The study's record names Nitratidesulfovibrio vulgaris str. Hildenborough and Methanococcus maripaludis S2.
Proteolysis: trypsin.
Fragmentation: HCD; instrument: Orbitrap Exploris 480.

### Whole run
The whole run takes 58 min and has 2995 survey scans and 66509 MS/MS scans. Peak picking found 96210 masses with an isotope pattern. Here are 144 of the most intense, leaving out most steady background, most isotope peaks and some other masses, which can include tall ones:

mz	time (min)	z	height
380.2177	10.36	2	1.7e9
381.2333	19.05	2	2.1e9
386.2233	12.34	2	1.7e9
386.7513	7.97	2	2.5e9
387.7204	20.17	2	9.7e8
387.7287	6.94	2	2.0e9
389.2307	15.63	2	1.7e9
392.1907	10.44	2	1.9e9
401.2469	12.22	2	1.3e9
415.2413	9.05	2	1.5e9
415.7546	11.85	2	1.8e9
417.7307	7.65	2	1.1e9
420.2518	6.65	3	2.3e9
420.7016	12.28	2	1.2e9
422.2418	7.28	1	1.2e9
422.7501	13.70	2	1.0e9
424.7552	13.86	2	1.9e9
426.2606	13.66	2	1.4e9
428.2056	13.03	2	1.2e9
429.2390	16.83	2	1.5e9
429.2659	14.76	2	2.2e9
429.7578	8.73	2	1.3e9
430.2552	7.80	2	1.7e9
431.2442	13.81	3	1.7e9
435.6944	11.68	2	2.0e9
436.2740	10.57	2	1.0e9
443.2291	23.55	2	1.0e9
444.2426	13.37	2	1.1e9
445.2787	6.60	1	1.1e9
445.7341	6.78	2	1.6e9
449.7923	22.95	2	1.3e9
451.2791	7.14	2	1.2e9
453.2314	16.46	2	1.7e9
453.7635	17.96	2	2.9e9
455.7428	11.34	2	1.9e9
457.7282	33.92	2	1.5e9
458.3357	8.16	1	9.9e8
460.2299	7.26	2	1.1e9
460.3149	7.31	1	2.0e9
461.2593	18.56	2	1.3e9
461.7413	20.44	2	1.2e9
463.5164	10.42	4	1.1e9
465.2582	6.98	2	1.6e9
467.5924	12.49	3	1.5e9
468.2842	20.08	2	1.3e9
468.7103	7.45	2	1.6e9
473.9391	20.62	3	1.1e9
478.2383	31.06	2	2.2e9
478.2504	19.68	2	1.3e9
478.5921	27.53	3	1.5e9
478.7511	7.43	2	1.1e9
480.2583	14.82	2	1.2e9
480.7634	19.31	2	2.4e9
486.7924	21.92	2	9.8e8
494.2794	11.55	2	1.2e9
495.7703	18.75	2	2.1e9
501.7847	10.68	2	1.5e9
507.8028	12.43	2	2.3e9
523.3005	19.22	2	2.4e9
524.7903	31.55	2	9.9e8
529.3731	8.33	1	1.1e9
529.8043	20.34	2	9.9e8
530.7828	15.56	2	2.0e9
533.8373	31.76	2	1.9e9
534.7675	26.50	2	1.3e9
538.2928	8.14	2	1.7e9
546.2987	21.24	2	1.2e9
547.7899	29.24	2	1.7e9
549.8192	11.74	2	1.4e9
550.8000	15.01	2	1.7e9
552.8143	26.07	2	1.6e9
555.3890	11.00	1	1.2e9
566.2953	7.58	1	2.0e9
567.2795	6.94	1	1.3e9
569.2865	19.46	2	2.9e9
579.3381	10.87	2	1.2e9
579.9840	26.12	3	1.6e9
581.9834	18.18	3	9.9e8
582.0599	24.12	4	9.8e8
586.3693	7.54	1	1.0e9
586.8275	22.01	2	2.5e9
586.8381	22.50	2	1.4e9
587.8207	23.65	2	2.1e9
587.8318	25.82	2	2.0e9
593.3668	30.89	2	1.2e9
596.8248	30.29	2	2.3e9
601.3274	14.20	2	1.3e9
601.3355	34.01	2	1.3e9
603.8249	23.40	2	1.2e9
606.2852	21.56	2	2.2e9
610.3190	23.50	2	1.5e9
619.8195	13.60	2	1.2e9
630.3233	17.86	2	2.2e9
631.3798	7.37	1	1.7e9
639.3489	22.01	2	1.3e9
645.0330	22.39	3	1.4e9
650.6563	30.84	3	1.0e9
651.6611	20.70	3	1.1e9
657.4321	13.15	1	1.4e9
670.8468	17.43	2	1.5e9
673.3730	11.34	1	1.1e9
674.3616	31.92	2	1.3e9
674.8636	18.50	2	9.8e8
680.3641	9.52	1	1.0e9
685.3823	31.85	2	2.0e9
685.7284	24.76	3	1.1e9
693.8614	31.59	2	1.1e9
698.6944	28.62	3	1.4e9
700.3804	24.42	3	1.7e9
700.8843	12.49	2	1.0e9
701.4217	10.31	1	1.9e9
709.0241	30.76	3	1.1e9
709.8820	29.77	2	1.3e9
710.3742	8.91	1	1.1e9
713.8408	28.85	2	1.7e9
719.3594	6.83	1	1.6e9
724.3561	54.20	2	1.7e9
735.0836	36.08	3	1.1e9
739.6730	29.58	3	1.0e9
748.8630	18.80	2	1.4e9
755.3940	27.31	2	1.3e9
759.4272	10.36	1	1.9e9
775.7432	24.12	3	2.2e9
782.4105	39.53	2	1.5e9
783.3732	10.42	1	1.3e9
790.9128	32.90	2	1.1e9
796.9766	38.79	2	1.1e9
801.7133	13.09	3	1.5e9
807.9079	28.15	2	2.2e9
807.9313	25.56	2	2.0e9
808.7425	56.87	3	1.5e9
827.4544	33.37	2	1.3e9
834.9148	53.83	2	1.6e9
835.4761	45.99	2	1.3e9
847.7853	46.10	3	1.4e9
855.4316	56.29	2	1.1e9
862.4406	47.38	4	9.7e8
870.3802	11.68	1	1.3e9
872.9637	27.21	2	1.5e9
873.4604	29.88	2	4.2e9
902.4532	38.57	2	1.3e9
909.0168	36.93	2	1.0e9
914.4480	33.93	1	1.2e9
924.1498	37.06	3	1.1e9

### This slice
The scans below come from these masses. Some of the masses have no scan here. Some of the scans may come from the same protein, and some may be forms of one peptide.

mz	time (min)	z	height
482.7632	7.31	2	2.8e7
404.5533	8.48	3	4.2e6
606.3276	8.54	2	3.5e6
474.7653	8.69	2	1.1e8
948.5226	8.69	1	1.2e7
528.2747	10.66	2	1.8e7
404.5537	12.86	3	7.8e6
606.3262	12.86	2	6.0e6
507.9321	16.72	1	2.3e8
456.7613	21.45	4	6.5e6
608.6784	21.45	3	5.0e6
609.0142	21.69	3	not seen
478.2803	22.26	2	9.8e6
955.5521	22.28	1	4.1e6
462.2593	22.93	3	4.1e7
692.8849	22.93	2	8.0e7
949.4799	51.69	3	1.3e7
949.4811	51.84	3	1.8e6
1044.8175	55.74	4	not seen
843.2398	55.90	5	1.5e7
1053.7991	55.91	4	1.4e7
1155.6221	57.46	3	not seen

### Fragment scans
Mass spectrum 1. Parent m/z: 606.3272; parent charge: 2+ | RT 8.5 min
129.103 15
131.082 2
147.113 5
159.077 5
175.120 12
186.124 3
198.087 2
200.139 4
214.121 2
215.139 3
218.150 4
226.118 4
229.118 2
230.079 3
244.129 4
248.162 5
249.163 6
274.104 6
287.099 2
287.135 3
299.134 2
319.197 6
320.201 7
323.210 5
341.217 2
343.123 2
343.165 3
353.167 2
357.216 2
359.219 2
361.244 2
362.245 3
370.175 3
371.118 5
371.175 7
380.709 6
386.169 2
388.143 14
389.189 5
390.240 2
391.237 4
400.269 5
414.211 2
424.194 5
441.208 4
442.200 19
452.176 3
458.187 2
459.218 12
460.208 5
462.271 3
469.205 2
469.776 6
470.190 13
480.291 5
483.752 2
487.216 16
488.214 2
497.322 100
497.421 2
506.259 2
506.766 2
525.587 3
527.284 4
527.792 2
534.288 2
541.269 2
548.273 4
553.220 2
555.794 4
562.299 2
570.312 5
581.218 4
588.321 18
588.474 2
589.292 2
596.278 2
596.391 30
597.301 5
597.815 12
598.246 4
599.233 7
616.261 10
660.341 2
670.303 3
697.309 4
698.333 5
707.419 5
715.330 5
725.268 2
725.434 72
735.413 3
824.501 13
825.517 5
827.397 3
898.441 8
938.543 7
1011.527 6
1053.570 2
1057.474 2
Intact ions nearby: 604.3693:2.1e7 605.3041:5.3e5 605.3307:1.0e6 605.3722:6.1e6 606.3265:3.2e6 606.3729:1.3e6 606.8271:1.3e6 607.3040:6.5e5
Possible peptides:
#1 TGDNVEVPPKR, very high, 99%
Protein: Integration host factor, beta subunit (DVU_2973, Q726Y3, Nitratidesulfovibrio vulgaris)
Identified fragments: a2 = 131.082, b2 = 159.077, y1 = 175.120, int. NV-CO = 186.124, int. NV = 214.121, int. VE = 229.118, int. DN = 230.079, b3 = 274.104, int. GDN = 287.099, int. PPK = 323.210, int. NVE = 343.165, b4-NH3 = 371.118, int. GDNV = 386.169, b4 = 388.143, y3 = 400.269, int. DNVE = 458.187, a5 = 459.218, b5-H2O = 469.205, y8 2+ = 469.776, b5-NH3 = 470.190, y4-NH3 = 480.291, b5 = 487.216, y4 = 497.322, y9 2+ = 527.284, y10 2+ = 555.794, y5 = 596.391, precursor-NH3 2+ = 597.815, b6-H2O = 598.246, b6-NH3 = 599.233, b6 = 616.261, b7-H2O = 697.309, y6-H2O = 707.419, b7 = 715.330, y6 = 725.434, y7 = 824.501, y8 = 938.543, y9 = 1053.570

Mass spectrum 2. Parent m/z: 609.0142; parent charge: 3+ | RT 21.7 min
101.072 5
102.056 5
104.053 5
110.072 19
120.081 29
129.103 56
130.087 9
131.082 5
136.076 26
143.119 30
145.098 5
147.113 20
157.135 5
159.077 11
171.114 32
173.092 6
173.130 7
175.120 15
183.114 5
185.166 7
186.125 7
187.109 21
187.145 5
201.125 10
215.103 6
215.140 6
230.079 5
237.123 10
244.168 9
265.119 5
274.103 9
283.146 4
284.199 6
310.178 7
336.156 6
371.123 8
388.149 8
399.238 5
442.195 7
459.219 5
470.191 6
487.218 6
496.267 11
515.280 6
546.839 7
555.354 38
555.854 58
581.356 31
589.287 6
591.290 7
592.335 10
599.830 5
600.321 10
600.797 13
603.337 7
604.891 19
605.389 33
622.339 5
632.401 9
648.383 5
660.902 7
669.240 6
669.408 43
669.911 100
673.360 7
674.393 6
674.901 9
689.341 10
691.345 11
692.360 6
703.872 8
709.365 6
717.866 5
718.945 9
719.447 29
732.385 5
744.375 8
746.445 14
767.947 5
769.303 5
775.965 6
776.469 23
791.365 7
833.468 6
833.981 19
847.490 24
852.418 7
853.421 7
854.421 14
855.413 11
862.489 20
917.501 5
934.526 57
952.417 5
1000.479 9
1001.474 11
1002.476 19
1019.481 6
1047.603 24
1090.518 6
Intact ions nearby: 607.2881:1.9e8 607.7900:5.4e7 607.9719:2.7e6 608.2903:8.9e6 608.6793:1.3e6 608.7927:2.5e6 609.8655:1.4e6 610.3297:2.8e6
Possible peptides:
#1 TGDNVEVPPKRLPVFR isolated at M+1, high, 90%
Protein: Integration host factor, beta subunit (DVU_2973, Q726Y3, Nitratidesulfovibrio vulgaris)
Identified fragments: imm E = 102.056, imm F = 120.081, a2 = 131.082, b2 = 159.077, y1 = 175.120, b3 = 274.103, b4-NH3 = 371.123, b4 = 388.149, a5 = 459.219, b5-NH3 = 470.191, b5 = 487.218, y9-NH3 2+ = 546.839, y9 2+ = 555.354, y9 2+ 13C = 555.854, y10 2+ = 604.891, y10 2+ 13C = 605.389, y11-NH3 2+ = 660.902, y11 2+ = 669.408, y11 2+ 13C = 669.911, y12 2+ = 718.945, y12 2+ 13C = 719.447, y13 2+ = 775.965, y13 2+ 13C = 776.469

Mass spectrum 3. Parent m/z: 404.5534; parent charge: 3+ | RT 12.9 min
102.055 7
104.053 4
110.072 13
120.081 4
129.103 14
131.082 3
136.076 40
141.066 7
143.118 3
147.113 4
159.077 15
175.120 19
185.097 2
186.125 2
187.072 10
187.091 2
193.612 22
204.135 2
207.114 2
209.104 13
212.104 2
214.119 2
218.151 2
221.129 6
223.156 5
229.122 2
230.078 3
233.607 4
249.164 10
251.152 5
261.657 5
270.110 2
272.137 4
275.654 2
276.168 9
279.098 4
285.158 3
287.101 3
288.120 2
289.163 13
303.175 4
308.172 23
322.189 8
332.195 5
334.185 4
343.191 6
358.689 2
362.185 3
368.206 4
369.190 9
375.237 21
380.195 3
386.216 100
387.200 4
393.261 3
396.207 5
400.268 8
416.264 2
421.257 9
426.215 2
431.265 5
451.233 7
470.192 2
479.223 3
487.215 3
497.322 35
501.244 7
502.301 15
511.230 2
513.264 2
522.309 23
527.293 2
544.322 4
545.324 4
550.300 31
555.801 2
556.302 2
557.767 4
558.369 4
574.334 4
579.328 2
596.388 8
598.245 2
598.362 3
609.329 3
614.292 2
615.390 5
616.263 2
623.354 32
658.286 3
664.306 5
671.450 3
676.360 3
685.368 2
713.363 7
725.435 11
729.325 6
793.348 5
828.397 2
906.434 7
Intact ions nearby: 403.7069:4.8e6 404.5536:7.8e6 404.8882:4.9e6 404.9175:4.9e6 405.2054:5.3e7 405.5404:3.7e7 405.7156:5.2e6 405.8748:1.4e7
The same neutral mass as scan 1, in a different charge state, but 4 min later. The peaks in common include scan 1's b6, y1, y3, y4, y5, y6, y9 2+ and y10 2+.
Possible peptides:
#1 TGDNVEVPPKR, very high, 99%
Protein: Integration host factor, beta subunit (DVU_2973, Q726Y3, Nitratidesulfovibrio vulgaris)
Identified fragments: imm E = 102.055, a2 = 131.082, b2-H2O = 141.066, b2 = 159.077, y1 = 175.120, y4 2+ = 249.164, y3 = 400.268, b5-NH3 = 470.192, b5 = 487.215, y4 = 497.322, y9 2+ = 527.293, y10 2+ = 555.801, y10 2+ 13C = 556.302, y5 = 596.388, b6-H2O = 598.245, b6 = 616.263, y6 = 725.435
Likely also present: VAHIEYDPNR (3+, m/z 405.21): y2 = 289.163, b3 = 308.172, y3 = 386.216, b4 = 421.257, y4 = 501.244, b5 = 550.300, y5 = 664.306, b6 = 713.363, y6 = 793.348, b7 = 828.397, y7 = 906.434

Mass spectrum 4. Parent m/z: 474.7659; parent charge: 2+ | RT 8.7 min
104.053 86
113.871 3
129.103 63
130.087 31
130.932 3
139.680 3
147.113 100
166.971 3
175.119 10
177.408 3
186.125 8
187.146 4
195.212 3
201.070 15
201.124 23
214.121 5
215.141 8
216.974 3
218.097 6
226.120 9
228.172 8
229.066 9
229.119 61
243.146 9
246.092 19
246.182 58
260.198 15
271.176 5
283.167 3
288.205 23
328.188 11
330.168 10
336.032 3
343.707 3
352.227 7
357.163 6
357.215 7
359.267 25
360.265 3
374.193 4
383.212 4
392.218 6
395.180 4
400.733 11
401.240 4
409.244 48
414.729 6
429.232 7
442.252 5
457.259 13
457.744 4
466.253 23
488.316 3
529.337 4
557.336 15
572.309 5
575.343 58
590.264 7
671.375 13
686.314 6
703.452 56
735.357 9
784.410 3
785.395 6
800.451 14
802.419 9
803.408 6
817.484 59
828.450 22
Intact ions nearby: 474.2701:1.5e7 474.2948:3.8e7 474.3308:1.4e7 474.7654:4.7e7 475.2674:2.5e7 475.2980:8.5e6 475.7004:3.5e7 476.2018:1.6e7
Possible peptides:
#1 MNKSELVK, very high, 99%
Protein: Integration host factor, beta subunit (DVU_2973, Q726Y3, Nitratidesulfovibrio vulgaris)
Identified fragments: imm M = 104.053, y1-H2O = 129.103, y1-NH3 = 130.087, y1 = 147.113, a2 = 218.097, y2-H2O = 228.172, b2-NH3 = 229.066, int. NK = 243.146, b2 = 246.092, y2 = 246.182, int. SEL = 330.168, y6-NH3 2+ = 343.707, y6 2+ = 352.227, b3-NH3 = 357.163, y3 = 359.267, b3 = 374.193, y7-NH3 2+ = 400.733, y7 2+ = 409.244, precursor-NH3 2+ = 466.253, y4 = 488.316, y5-H2O = 557.336, y5 = 575.343, b5 = 590.264, b6-NH3 = 686.314, b7-H2O = 784.410, b7-NH3 = 785.395, y7-NH3 = 800.451, b7 = 802.419, y7 = 817.484

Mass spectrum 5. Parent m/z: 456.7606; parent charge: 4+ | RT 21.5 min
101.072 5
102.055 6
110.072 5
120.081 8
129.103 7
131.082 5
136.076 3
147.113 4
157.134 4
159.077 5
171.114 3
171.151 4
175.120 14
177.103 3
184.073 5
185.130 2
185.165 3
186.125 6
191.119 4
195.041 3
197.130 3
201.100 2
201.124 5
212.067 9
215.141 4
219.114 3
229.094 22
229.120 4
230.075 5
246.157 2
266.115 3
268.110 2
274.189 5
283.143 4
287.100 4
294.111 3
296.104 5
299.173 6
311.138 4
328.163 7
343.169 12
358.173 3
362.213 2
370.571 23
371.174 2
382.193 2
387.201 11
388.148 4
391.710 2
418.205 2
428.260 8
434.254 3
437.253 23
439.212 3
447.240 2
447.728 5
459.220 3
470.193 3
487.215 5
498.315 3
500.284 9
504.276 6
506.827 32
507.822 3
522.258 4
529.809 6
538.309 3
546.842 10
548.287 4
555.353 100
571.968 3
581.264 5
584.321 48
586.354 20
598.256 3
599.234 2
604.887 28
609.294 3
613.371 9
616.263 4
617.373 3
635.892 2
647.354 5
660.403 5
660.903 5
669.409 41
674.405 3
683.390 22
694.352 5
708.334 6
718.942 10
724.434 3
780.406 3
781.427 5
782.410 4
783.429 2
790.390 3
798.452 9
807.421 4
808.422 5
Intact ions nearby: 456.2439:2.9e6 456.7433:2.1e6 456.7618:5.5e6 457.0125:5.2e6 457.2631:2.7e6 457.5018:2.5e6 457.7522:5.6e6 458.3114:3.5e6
Against scan 1, this peptide measures about 612.37 Da heavier. Shared peaks include scan 1's b2, b4, b5, b6 and y1.
Possible peptides:
#1 TGDNVEVPPKRLPVFR, high, 90%
Protein: Integration host factor, beta subunit (DVU_2973, Q726Y3, Nitratidesulfovibrio vulgaris)
Identified fragments: imm E = 102.055, imm F = 120.081, a2 = 131.082, b2 = 159.077, y1 = 175.120, int. VP = 197.130, int. VE-CO = 201.124, int. VE = 229.120, int. GDN = 287.100, y9 3+ = 370.571, b4 = 388.148, a5 = 459.220, b5-NH3 = 470.193, b5 = 487.215, y8-NH3 2+ = 498.315, y8 2+ = 506.827, y9-NH3 2+ = 546.842, y9 2+ = 555.353, b6-NH3 = 599.234, y10 2+ = 604.887, b6 = 616.263, y11-H2O 2+ = 660.403, y11-H2O 2+ 13C = 660.903, y11 2+ = 669.409, y12 2+ = 718.942
Likely also present: YRVEVLSPDYK (3+, m/z 456.91): y1 = 147.113, y4 = 522.258, b4 = 548.287, y5 = 609.294, b5 = 647.354

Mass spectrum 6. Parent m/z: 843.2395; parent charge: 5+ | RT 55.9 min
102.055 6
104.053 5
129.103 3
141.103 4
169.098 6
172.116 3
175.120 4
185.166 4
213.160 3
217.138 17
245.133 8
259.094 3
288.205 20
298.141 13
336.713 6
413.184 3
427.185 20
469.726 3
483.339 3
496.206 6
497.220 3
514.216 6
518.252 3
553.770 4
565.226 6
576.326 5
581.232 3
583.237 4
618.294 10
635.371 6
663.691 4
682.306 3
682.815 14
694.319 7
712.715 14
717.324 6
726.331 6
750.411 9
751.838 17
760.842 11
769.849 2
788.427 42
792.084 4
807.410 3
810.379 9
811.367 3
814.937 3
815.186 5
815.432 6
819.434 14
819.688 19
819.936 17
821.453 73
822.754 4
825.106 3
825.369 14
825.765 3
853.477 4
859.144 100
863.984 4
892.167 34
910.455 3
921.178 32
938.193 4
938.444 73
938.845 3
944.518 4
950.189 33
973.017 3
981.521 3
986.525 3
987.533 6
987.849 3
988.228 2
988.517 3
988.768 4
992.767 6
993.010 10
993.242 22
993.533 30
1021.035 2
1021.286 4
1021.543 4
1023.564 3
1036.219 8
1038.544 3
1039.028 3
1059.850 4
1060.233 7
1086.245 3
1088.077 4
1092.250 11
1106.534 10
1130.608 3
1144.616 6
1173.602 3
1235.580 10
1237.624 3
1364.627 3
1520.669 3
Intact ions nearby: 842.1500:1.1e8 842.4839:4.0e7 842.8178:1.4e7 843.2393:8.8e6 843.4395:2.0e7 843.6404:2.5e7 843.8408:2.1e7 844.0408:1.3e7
Possible peptides:
#1 MLAENHEIPAEESSVIVNLFFDSVRDALLQGDRVEIR, very high, 99%
Protein: Integration host factor, beta subunit (DVU_2973, Q726Y3, Nitratidesulfovibrio vulgaris)
Identified fragments: imm E = 102.055, imm M = 104.053, int. PA-CO = 141.103, int. PA = 169.098, y1 = 175.120, int. VI-CO = 185.166, int. VI = 213.160, a2 = 217.138, b2 = 245.133, int. EE = 259.094, y2 = 288.205, int. PAE = 298.141, y5 2+ = 336.713, b7 2+ = 413.184, int. PAEE = 427.185, b8 2+ = 469.726, int. PAEES = 514.216, b9 2+ = 518.252, b10 2+ = 553.770, y15 3+ = 576.326, b11 2+ = 618.294, y11 2+ = 635.371, y17 3+ = 663.691, b12 2+ = 682.815, y18 3+ = 712.715, b13-H2O 2+ = 717.324, b13 2+ = 726.331, y19 3+ = 750.411, b14-H2O 2+ = 760.842, b14 2+ = 769.849, y20 3+ = 788.427, b15-H2O 2+ = 810.379, y21 3+ = 821.453, b7 = 825.369, y22 3+ = 859.144, y15 2+ = 863.984, y23 3+ = 892.167, a8 = 910.455, y24 3+ = 921.178, b8 = 938.444, y25 3+ = 950.189, y17-NH3 2+ = 986.525, y27 3+ = 1036.219, b19 2+ = 1039.028, y29 3+ = 1092.250, b10 = 1106.534, b11 = 1235.580, b12 = 1364.627, b14-H2O = 1520.669

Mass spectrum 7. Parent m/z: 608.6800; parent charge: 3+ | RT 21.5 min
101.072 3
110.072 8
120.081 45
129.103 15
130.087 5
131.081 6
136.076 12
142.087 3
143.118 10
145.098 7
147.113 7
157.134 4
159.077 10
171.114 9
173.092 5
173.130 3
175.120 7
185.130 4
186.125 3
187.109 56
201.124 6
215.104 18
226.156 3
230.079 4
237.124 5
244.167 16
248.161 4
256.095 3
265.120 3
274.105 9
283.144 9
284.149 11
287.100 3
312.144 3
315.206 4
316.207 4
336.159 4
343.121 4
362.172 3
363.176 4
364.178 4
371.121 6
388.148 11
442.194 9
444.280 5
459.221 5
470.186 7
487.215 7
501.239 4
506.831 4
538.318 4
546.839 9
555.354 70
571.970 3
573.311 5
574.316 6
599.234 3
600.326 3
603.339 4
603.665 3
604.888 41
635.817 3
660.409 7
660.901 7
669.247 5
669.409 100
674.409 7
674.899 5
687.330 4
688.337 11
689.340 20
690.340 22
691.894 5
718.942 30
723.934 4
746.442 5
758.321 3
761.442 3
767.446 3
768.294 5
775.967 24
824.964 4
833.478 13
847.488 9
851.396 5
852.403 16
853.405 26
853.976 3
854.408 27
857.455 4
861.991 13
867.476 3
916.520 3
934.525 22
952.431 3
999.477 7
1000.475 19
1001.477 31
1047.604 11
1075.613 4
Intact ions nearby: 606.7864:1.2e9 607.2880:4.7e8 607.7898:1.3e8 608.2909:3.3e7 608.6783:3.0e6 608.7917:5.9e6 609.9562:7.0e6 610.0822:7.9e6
Same neutral mass as scan 5, at another charge and at about the same time. Shared peaks include scan 5's b4, b5, y1, y8 2+, y9 2+, y10 2+, y11 2+ and y12 2+.
Possible peptides:
#1 TGDNVEVPPKRLPVFR, very high, 99%
Protein: Integration host factor, beta subunit (DVU_2973, Q726Y3, Nitratidesulfovibrio vulgaris)
Identified fragments: imm F = 120.081, a2 = 131.081, b2 = 159.077, y1 = 175.120, int. PK = 226.156, int. DN = 230.079, b3-H2O = 256.095, b3 = 274.105, int. GDN = 287.100, b4-NH3 = 371.121, b4 = 388.148, a5 = 459.221, b5-NH3 = 470.186, b5 = 487.215, y8 2+ = 506.831, y9-NH3 2+ = 546.839, y9 2+ = 555.354, b6-NH3 = 599.234, y10 2+ = 604.888, y11-H2O 2+ = 660.409, y11-NH3 2+ = 660.901, y11 2+ = 669.409, y12 2+ = 718.942, y13-NH3 2+ = 767.446, y13 2+ = 775.967, y14-NH3 2+ = 824.964, y14 2+ = 833.478, y15 2+ = 861.991
Likely also present: AVISTNGTLITK (2+, m/z 609.36): y1 = 147.113, b2 = 171.114, y2 = 248.161, y7 = 746.442, y8 = 847.488, y9 = 934.525, y10 = 1047.604

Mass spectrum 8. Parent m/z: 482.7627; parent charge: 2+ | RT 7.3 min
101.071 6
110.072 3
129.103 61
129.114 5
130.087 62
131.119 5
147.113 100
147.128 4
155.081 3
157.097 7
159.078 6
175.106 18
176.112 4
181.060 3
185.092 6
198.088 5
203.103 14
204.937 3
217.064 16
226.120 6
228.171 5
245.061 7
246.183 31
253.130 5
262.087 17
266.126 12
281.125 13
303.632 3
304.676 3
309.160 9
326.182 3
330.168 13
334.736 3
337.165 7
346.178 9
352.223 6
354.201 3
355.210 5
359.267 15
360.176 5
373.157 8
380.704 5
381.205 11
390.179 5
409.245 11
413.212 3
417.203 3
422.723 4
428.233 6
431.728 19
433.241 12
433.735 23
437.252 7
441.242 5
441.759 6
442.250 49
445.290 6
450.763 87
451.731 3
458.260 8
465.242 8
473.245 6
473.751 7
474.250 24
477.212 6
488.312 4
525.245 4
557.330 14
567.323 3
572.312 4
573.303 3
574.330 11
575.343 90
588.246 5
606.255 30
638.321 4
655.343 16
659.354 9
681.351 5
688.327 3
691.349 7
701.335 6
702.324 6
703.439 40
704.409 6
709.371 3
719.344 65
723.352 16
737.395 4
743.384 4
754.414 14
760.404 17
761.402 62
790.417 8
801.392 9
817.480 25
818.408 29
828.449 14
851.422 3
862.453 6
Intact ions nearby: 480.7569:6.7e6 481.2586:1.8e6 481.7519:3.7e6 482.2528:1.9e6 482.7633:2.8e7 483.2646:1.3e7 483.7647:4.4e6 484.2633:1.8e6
Compared with scan 4, this peptide measures about 15.99 Da heavier. Recurring here: scan 4's y1, y2, y3, y4, y5, y6 2+, y7 and y7 2+. Shifted by that mass: that scan's b2 to 262.087, b3 to 390.179, b5 to 606.255, b7 to 818.408.
Possible peptides:
#1 M[Oxidation]NKSELVK, very high, 99%
Protein: Integration host factor, beta subunit (DVU_2973, Q726Y3, Nitratidesulfovibrio vulgaris)
Identified fragments: y1-H2O = 129.103, y1-NH3 = 130.087, y1 = 147.113, b2-CH4SO = 198.088, y2-H2O = 228.171, b2-NH3 = 245.061, y2 = 246.183, b2 = 262.087, b5 2+ = 303.632, b3-CH4SO = 326.182, int. SEL = 330.168, y6 2+ = 352.223, y3 = 359.267, b6 2+ = 360.176, b3-NH3 = 373.157, b3 = 390.179, y7 2+ = 409.245, precursor-CH4SO 2+ = 450.763, int. KSEL = 458.260, precursor-H2O 2+ = 473.751, precursor-NH3 2+ = 474.250, b4 = 477.212, y4 = 488.312, y5-H2O = 557.330, y5 = 575.343, b5-H2O = 588.246, b5 = 606.255, b6-CH4SO = 655.343, a6 = 691.349, b6-H2O = 701.335, y6 = 703.439, b6 = 719.344, b7-CH4SO = 754.414, a7 = 790.417, b7-NH3 = 801.392, y7 = 817.480, b7 = 818.408

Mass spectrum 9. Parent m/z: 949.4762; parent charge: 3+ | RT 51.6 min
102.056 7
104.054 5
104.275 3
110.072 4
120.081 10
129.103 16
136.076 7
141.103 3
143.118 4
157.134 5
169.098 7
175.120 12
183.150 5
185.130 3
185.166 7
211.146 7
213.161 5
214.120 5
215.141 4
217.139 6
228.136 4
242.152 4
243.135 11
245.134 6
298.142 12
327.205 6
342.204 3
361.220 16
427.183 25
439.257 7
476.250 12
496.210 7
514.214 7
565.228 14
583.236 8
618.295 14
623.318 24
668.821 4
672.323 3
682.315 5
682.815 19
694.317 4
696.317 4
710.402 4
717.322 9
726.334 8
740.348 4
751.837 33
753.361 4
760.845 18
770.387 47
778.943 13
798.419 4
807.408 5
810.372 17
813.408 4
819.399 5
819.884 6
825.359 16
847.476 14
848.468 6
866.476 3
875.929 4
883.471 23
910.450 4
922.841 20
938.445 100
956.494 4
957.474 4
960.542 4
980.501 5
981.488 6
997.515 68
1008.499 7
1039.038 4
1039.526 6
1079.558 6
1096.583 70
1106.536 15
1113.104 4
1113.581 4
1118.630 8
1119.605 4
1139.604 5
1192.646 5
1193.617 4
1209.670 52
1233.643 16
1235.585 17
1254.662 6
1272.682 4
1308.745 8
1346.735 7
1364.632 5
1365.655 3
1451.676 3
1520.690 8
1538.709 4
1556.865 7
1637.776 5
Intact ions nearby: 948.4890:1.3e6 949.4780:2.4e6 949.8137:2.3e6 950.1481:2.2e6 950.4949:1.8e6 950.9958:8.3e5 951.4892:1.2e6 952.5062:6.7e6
Compared with scan 6, the neutral mass is about 1365.75 Da lighter. Shared peaks include that scan's b10, b11, b11 2+, b12, b12 2+, b13 2+, b19 2+ and y1.
Possible peptides:
#1 MLAENHEIPAEESSVIVNLFFDSVR, very high, 99%
Protein: Integration host factor, beta subunit (DVU_2973, Q726Y3, Nitratidesulfovibrio vulgaris)
Identified fragments: imm E = 102.056, imm M = 104.054, imm H = 110.072, imm F = 120.081, int. PA-CO = 141.103, int. LA-CO = 157.134, int. PA = 169.098, y1 = 175.120, int. IP-CO = 183.150, int. LA = 185.130, int. VI-CO = 185.166, int. IP = 211.146, int. VI = 213.161, int. VN = 214.120, int. EI-CO = 215.141, a2 = 217.139, int. NL = 228.136, int. EI = 243.135, b2 = 245.134, int. PAE = 298.142, int. IVN = 327.205, y3 = 361.220, int. PAEE = 427.183, y4 = 476.250, int. PAEES = 514.214, b11 2+ = 618.295, y5 = 623.318, b12 2+ = 682.815, b6 = 696.317, b13-H2O 2+ = 717.322, b13 2+ = 726.334, y6-NH3 = 753.361, b14-H2O 2+ = 760.845, y6 = 770.387, b15-H2O 2+ = 810.372, b7 = 825.359, b16 2+ = 875.929, y7 = 883.471, a8 = 910.450, b8 = 938.445, y8-NH3 = 980.501, y8 = 997.515, b19 2+ = 1039.038, y9-NH3 = 1079.558, y9 = 1096.583, b10 = 1106.536, y10-NH3 = 1192.646, y10 = 1209.670, b11 = 1235.585, y11 = 1308.745, b12 = 1364.632, b13 = 1451.676, b14-H2O = 1520.690, b14 = 1538.709, b15 = 1637.776

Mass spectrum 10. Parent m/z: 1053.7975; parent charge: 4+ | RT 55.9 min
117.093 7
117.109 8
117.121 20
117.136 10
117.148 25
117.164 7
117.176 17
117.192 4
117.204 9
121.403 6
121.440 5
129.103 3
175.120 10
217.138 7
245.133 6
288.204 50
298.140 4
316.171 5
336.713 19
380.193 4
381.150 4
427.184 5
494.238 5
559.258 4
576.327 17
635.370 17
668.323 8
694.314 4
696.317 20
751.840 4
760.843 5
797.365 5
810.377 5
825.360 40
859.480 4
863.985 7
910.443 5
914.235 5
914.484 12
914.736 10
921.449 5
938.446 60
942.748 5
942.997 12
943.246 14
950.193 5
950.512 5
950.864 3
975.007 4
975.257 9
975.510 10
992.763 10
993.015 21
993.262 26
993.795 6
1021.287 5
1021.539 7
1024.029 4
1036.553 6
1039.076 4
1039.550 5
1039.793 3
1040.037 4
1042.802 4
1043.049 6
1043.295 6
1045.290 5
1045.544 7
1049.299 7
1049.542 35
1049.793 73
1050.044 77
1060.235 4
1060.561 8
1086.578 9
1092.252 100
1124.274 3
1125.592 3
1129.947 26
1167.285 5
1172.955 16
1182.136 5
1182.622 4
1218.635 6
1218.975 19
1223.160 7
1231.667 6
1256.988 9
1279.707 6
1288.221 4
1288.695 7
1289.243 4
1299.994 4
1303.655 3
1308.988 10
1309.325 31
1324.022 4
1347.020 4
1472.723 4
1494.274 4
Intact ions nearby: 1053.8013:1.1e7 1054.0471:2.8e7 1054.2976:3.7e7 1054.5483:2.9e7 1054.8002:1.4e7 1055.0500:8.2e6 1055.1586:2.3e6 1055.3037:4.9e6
The same neutral mass as scan 6, at another charge and at about the same time. The peaks in common include that scan's y1, y2, y5 2+, y11 2+, y15 2+, y15 3+, y25 3+ and y29 3+.
Possible peptides:
#1 MLAENHEIPAEESSVIVNLFFDSVRDALLQGDRVEIR, high, 90%
Protein: Integration host factor, beta subunit (DVU_2973, Q726Y3, Nitratidesulfovibrio vulgaris)
Identified fragments: y1 = 175.120, a2 = 217.138, b2 = 245.133, y2 = 288.204, int. PAE = 298.140, b3 = 316.171, y5 2+ = 336.713, int. HEI = 380.193, int. PAEE = 427.184, int. NHEI = 494.238, b5 = 559.258, y15 3+ = 576.327, y11 2+ = 635.370, a6 = 668.323, b6 = 696.317, b14-H2O 2+ = 760.843, a7 = 797.365, b15-H2O 2+ = 810.377, b7 = 825.360, y15 2+ = 863.985, b8 = 938.446, y25 3+ = 950.193, y34 4+ = 975.007, y34 4+ 13C = 975.257, y34 4+ 13C2 = 975.510, y35 4+ = 992.763, y35 4+ 13C = 993.015, y35 4+ 13C2 = 993.262, precursor-H2O 4+ = 1049.299, precursor-NH3 4+ = 1049.542, precursor-NH3 4+ 13C = 1049.793, precursor-NH3 4+ 13C2 = 1050.044, y29 3+ = 1092.252, y30 3+ = 1129.947, y31 3+ = 1172.955, y20 2+ = 1182.136, y32 3+ = 1218.635, y32 3+ 13C = 1218.975, y21-NH3 2+ = 1223.160, y21 2+ = 1231.667, y22-NH3 2+ = 1279.707, y22 2+ = 1288.221, b35 3+ = 1308.988, b35 3+ 13C = 1309.325

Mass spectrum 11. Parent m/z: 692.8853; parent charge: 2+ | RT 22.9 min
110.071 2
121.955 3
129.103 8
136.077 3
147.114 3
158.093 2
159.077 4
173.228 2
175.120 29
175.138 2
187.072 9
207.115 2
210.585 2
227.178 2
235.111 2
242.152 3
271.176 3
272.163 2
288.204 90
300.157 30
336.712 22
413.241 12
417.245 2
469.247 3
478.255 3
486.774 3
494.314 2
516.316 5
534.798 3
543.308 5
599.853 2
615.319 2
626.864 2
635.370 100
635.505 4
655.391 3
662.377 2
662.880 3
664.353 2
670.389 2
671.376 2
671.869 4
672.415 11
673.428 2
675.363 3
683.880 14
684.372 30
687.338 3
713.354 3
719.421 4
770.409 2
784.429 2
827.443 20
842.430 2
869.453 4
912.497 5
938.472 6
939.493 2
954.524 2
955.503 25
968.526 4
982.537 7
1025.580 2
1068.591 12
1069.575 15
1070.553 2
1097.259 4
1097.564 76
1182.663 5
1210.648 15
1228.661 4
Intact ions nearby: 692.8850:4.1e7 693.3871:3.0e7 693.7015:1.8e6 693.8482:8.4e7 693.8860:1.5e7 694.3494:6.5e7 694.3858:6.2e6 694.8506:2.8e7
Relative to scan 10, this peptide measures about 2827.40 Da lighter. The peaks in common include that scan's y1, y2 and y11 2+.
Possible peptides:
#1 DALLQGDRVEIR, very high, 99%
Protein: Integration host factor, beta subunit (DVU_2973, Q726Y3, Nitratidesulfovibrio vulgaris)
Identified fragments: y1-NH3 = 158.093, a2 = 159.077, y1 = 175.120, b2 = 187.072, int. LL = 227.178, int. LQ = 242.152, y2-NH3 = 271.176, a3 = 272.163, y2 = 288.204, b3 = 300.157, b4 = 413.241, y3 = 417.245, y8-NH3 2+ = 478.255, y4 = 516.316, y9-NH3 2+ = 534.798, y9 2+ = 543.308, y10 2+ = 599.853, y11 2+ = 635.370, y5-NH3 = 655.391, y5 = 672.415, precursor-H2O 2+ = 683.880, precursor-NH3 2+ = 684.372, b7 = 713.354, y7-NH3 = 827.443, b8 = 869.453, y8-H2O = 954.524, y8-NH3 = 955.503, b9 = 968.526, y9-NH3 = 1068.591, a10 = 1069.575, b10 = 1097.564, b11 = 1210.648

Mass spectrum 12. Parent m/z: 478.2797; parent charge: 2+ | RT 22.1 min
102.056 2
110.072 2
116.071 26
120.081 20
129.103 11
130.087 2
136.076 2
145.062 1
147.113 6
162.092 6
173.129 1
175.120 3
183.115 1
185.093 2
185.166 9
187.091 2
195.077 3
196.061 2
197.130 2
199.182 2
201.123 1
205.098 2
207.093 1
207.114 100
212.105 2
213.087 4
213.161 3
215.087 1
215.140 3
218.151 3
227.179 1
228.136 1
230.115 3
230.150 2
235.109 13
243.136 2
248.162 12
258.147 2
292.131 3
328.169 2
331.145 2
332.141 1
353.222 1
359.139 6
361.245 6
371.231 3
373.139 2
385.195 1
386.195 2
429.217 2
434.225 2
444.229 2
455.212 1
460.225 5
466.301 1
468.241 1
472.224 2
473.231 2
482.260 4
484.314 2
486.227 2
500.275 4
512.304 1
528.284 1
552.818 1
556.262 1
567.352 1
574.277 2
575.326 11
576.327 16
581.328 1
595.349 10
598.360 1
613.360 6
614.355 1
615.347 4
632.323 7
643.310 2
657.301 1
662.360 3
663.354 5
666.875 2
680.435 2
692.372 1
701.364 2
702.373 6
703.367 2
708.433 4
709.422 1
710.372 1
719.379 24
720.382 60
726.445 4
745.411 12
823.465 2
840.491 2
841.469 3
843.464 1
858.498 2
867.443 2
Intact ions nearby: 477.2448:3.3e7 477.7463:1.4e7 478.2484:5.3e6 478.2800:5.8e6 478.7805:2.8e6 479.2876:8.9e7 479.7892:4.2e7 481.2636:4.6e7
Possible peptides:
#1 ELKEIINP, high, 85%
#2 another sequence or form, very low, 15%
Protein: Integration host factor, beta subunit (DVU_2973, Q726Y3, Nitratidesulfovibrio vulgaris)
Identified fragments: a1 = 102.056, y1 = 116.071, y2-H2O = 212.105, y2-NH3 = 213.087, a2 = 215.140, y2 = 230.115, b2 = 243.136, b3-H2O = 353.222, b3 = 371.231, b4-H2O = 482.260, b4 = 500.275, b5-H2O = 595.349, b5 = 613.360, b6-H2O = 708.433, b6-NH3 = 709.422, b6 = 726.445, b7-NH3 = 823.465, b7 = 840.491

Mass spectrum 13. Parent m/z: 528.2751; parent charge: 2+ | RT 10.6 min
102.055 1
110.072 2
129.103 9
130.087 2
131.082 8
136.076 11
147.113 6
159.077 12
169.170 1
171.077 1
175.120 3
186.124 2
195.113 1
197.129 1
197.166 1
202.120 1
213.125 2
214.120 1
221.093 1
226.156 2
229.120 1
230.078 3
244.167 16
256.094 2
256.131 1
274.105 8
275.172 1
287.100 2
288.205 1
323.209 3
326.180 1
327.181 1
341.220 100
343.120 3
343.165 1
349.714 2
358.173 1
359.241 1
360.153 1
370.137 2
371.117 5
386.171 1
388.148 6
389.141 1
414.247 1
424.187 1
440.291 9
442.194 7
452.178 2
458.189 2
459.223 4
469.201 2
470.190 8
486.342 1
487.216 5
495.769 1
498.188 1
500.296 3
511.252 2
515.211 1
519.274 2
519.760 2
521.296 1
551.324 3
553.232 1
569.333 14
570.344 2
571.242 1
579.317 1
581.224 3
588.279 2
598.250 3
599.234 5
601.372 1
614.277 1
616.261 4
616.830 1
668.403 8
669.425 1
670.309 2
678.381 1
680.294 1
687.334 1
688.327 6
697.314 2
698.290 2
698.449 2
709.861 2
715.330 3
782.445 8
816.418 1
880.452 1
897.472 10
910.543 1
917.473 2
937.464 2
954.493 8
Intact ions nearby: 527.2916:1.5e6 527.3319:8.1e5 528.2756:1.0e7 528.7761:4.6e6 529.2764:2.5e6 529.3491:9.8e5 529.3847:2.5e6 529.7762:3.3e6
Relative to scan 3, the neutral mass is about 156.10 Da lighter. Recurring here: that scan's b2, b5 and b6. Shifted by that mass: scan 3's y3 to 244.167 (y2 here), y4 to 341.220 (y3 here), y5 to 440.291 (y4 here), y6 to 569.333 (y5 here).
Possible peptides:
#1 TGDNVEVPPK, very high, 99%
Protein: Integration host factor, beta subunit (DVU_2973, Q726Y3, Nitratidesulfovibrio vulgaris)
Identified fragments: imm E = 102.055, y1-H2O = 129.103, y1-NH3 = 130.087, a2 = 131.082, y1 = 147.113, b2 = 159.077, int. NV-CO = 186.124, int. PP = 195.113, int. VP = 197.129, int. NV = 214.120, y2-H2O = 226.156, int. VE = 229.120, int. DN = 230.078, y2 = 244.167, b3-H2O = 256.094, b3 = 274.105, int. GDN = 287.100, y3-H2O = 323.209, y3 = 341.220, int. NVE = 343.165, a4 = 360.153, b4-H2O = 370.137, int. GDNV = 386.171, b4 = 388.148, y4 = 440.291, int. DNVE = 458.189, a5 = 459.223, b5-H2O = 469.201, b5-NH3 = 470.190, b5 = 487.216, precursor-H2O 2+ = 519.274, precursor-NH3 2+ = 519.760, y5-H2O = 551.324, y5 = 569.333, b6-H2O = 598.250, b6-NH3 = 599.234, b6 = 616.261, y6 = 668.403, a7 = 687.334, b7-H2O = 697.314, b7 = 715.330, y7 = 782.445, y8-NH3 = 880.452, y8 = 897.472, y9-NH3 = 937.464, y9 = 954.493

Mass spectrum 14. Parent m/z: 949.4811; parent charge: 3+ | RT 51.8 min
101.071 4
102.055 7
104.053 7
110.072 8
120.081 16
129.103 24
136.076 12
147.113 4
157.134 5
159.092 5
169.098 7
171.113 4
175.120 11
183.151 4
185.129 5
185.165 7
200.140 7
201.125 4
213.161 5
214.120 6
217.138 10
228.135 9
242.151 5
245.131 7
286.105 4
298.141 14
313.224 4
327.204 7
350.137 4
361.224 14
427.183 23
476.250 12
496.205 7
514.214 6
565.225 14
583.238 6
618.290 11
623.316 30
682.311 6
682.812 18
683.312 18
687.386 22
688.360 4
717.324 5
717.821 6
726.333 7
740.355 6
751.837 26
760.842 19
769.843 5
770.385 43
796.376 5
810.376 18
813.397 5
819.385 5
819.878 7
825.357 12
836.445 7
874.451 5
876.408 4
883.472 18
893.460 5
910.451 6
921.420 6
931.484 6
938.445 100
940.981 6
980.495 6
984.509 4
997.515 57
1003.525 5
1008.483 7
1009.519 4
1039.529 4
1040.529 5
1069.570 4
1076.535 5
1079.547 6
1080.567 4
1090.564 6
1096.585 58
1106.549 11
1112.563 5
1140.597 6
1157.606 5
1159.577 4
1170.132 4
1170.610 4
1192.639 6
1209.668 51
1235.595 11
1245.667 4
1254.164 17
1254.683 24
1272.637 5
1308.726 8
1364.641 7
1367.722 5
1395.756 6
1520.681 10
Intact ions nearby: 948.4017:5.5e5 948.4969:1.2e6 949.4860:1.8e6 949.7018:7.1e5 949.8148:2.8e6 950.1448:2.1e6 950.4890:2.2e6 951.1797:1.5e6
Same precursor as scan 9 and at about the same time. Recurring here: that scan's y4, y5, y6, y7, y8, y9, y10 and y11.
Possible peptides:
#1 MLAENHEIPAEESSVIVNLFFDSVR, very high, 99%
Protein: Integration host factor, beta subunit (DVU_2973, Q726Y3, Nitratidesulfovibrio vulgaris)
Identified fragments: imm E = 102.055, imm M = 104.053, imm H = 110.072, imm F = 120.081, int. LA-CO = 157.134, int. PA = 169.098, y1 = 175.120, int. LA = 185.129, int. VI-CO = 185.165, int. NL-CO = 200.140, int. VI = 213.161, int. VN = 214.120, a2 = 217.138, int. NL = 228.135, b2 = 245.131, int. PAE = 298.141, int. IVN = 327.204, int. FDS = 350.137, y3 = 361.224, int. PAEE = 427.183, y4 = 476.250, int. PAEES = 514.214, b11 2+ = 618.290, y5 = 623.316, b12 2+ = 682.812, b12 2+ 13C = 683.312, b13-H2O 2+ = 717.324, b13-NH3 2+ = 717.821, b13 2+ = 726.333, b14-H2O 2+ = 760.842, b14 2+ = 769.843, y6 = 770.385, b15-H2O 2+ = 810.376, b15 2+ = 819.385, b7 = 825.357, y7 = 883.472, a8 = 910.451, b8-NH3 = 921.420, b8 = 938.445, y8-NH3 = 980.495, y8 = 997.515, y9-NH3 = 1079.547, y9 = 1096.585, b10 = 1106.549, b20 2+ = 1112.563, y10-NH3 = 1192.639, y10 = 1209.668, b11 = 1235.595, y11 = 1308.726, b12 = 1364.641, y12 = 1395.756, b14-H2O = 1520.681

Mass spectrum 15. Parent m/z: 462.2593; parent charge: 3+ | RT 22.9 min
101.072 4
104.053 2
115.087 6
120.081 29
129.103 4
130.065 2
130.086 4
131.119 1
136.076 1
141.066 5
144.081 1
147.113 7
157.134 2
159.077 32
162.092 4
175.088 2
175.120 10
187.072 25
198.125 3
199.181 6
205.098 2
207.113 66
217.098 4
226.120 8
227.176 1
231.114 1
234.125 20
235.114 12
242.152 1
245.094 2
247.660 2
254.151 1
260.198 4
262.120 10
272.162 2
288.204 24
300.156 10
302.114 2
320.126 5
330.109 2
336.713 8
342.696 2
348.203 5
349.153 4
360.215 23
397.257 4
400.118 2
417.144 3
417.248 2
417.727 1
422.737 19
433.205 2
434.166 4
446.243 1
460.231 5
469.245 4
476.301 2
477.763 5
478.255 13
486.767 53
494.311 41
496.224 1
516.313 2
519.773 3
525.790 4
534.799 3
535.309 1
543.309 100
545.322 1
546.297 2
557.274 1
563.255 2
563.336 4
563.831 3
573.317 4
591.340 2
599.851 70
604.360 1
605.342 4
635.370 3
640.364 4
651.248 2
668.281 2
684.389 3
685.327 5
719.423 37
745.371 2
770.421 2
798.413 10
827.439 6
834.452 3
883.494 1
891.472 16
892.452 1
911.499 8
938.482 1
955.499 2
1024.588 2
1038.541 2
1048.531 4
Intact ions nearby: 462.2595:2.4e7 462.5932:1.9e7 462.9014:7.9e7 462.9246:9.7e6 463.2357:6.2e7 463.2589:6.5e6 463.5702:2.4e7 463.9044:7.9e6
The same neutral mass as scan 11, in a different charge state and at about the same time. Shared peaks include that scan's b3, y1, y2, y3, y4, y9 2+, y10 2+ and y11 2+.
Possible peptides:
#1 DALLQGDRVEIR, very high, 99%
Protein: Integration host factor, beta subunit (DVU_2973, Q726Y3, Nitratidesulfovibrio vulgaris)
Identified fragments: imm Q = 101.072, a2 = 159.077, y1 = 175.120, b2 = 187.072, int. LL-CO = 199.181, int. LL = 227.176, int. LQ = 242.152, a3 = 272.162, y2 = 288.204, b3 = 300.156, y5 2+ = 336.713, y3 = 417.248, y7 2+ = 422.737, y8-H2O 2+ = 477.763, y8-NH3 2+ = 478.255, y8 2+ = 486.767, y4 = 516.313, y9-NH3 2+ = 534.799, y9 2+ = 543.309, y10-NH3 2+ = 591.340, y10 2+ = 599.851, y11 2+ = 635.370, y6-NH3 = 770.421, y7-NH3 = 827.439, y8-NH3 = 955.499
Likely also present: SFNFGDPQPHIK (3+, m/z 462.90): y1 = 147.113, y2 = 260.198, b3 = 349.153, y3 = 397.257, y4 = 494.311, b4 = 496.224, y6 = 719.423, y7 = 834.452, y8 = 891.472, y9 = 1038.541

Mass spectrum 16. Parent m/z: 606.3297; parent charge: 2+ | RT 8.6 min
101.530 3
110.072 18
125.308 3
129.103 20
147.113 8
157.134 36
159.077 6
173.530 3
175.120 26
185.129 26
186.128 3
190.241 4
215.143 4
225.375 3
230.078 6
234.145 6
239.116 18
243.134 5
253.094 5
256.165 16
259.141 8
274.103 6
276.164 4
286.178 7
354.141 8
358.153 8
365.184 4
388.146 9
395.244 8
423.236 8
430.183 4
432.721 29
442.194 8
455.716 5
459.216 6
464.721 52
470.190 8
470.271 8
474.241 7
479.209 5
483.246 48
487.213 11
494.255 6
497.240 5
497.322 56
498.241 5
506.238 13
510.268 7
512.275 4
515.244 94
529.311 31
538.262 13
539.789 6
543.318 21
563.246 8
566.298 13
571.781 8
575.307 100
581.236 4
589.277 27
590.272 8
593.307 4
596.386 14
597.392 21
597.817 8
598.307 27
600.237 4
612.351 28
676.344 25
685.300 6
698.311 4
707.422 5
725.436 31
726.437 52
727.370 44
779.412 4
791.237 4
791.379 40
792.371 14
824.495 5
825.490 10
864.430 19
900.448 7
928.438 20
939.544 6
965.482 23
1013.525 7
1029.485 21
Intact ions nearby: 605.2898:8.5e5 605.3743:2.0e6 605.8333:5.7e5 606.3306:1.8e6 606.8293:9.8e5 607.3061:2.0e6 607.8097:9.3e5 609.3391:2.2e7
The same precursor as scan 1 and at about the same time. Recurring here: that scan's b3, b4, b5, y1, y4, y5, y6 and y7.
Possible peptides:
#1 TGDNVEVPPKR, high, 90%
Protein: Integration host factor, beta subunit (DVU_2973, Q726Y3, Nitratidesulfovibrio vulgaris)
Identified fragments: b2 = 159.077, y1 = 175.120, b3 = 274.103, b4 = 388.146, a5 = 459.216, b5-NH3 = 470.190, b5 = 487.213, y4 = 497.322, b10-H2O 2+ = 510.268, y5 = 596.386, precursor-NH3 2+ = 597.817, b7-NH3 = 698.311, y6-H2O = 707.422, y6 = 725.436, y7 = 824.495

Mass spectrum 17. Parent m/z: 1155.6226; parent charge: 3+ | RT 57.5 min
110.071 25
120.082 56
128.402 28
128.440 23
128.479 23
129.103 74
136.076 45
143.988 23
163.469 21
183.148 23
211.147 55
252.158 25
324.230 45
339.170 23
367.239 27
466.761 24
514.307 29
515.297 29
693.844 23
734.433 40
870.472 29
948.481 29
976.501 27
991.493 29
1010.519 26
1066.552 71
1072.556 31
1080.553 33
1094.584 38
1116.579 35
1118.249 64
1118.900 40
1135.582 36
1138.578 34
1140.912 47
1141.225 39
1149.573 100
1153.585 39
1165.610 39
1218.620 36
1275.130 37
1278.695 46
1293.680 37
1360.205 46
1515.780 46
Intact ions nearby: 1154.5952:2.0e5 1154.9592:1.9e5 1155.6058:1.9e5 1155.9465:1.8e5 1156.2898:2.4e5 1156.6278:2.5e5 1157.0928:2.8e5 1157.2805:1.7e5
Possible peptides: none found

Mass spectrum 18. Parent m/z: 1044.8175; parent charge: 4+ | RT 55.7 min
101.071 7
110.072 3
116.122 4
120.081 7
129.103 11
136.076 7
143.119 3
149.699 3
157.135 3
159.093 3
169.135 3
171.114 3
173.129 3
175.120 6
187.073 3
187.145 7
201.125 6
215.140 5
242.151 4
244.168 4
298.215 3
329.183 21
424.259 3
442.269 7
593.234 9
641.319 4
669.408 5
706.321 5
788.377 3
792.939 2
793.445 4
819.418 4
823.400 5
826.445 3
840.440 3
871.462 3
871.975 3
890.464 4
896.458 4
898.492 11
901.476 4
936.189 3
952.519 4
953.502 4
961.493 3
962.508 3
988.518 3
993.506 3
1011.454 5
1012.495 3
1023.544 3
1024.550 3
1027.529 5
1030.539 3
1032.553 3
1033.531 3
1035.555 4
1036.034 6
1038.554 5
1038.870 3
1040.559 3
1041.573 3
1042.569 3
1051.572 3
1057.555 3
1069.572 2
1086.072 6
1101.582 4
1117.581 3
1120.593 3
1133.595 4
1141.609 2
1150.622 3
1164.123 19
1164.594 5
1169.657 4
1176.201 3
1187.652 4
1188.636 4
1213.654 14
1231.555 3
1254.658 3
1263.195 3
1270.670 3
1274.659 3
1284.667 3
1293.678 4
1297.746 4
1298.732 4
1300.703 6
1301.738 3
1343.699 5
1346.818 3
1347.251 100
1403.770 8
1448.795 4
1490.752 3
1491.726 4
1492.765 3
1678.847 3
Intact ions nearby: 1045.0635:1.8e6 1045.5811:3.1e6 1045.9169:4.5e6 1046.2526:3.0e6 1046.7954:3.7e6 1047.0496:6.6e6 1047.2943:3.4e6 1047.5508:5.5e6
Possible peptides: no reliable match

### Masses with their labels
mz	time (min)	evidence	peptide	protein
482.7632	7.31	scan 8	M[Oxidation]NKSELVK	Integration host factor, beta subunit (Q726Y3)
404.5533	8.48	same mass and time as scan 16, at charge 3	TGDNVEVPPKR	Integration host factor, beta subunit (Q726Y3)
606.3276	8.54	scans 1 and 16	TGDNVEVPPKR	Integration host factor, beta subunit (Q726Y3)
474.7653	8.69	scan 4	MNKSELVK	Integration host factor, beta subunit (Q726Y3)
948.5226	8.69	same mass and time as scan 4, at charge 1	MNKSELVK	Integration host factor, beta subunit (Q726Y3)
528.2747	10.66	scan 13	TGDNVEVPPK	Integration host factor, beta subunit (Q726Y3)
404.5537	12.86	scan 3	TGDNVEVPPKR	Integration host factor, beta subunit (Q726Y3)
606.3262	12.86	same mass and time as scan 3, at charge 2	TGDNVEVPPKR	Integration host factor, beta subunit (Q726Y3)
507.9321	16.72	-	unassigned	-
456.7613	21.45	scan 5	TGDNVEVPPKRLPVFR	Integration host factor, beta subunit (Q726Y3)
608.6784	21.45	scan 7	TGDNVEVPPKRLPVFR	Integration host factor, beta subunit (Q726Y3)
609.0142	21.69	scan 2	TGDNVEVPPKRLPVFR isolated at M+1	Integration host factor, beta subunit (Q726Y3)
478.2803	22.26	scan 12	ELKEIINP	Integration host factor, beta subunit (Q726Y3)
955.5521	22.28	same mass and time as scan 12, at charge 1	ELKEIINP	Integration host factor, beta subunit (Q726Y3)
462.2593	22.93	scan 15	DALLQGDRVEIR	Integration host factor, beta subunit (Q726Y3)
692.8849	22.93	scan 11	DALLQGDRVEIR	Integration host factor, beta subunit (Q726Y3)
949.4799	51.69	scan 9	MLAENHEIPAEESSVIVNLFFDSVR	Integration host factor, beta subunit (Q726Y3)
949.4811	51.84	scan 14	MLAENHEIPAEESSVIVNLFFDSVR	Integration host factor, beta subunit (Q726Y3)
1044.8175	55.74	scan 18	unassigned	-
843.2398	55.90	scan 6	MLAENHEIPAEESSVIVNLFFDSVRDALLQGDRVEIR	Integration host factor, beta subunit (Q726Y3)
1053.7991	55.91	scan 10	MLAENHEIPAEESSVIVNLFFDSVRDALLQGDRVEIR	Integration host factor, beta subunit (Q726Y3)
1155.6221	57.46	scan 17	unassigned	-

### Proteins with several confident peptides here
- Scans 1, 2, 3, 4, 5, 6, 7, 8, 9, 10, 11, 12, 13, 14, 15 and 16: 8 peptides of Integration host factor, beta subunit (DVU_2973, Q726Y3, Nitratidesulfovibrio vulgaris). These scans cover residues 1-45, 65-80 and 84-91 of its 91 residues.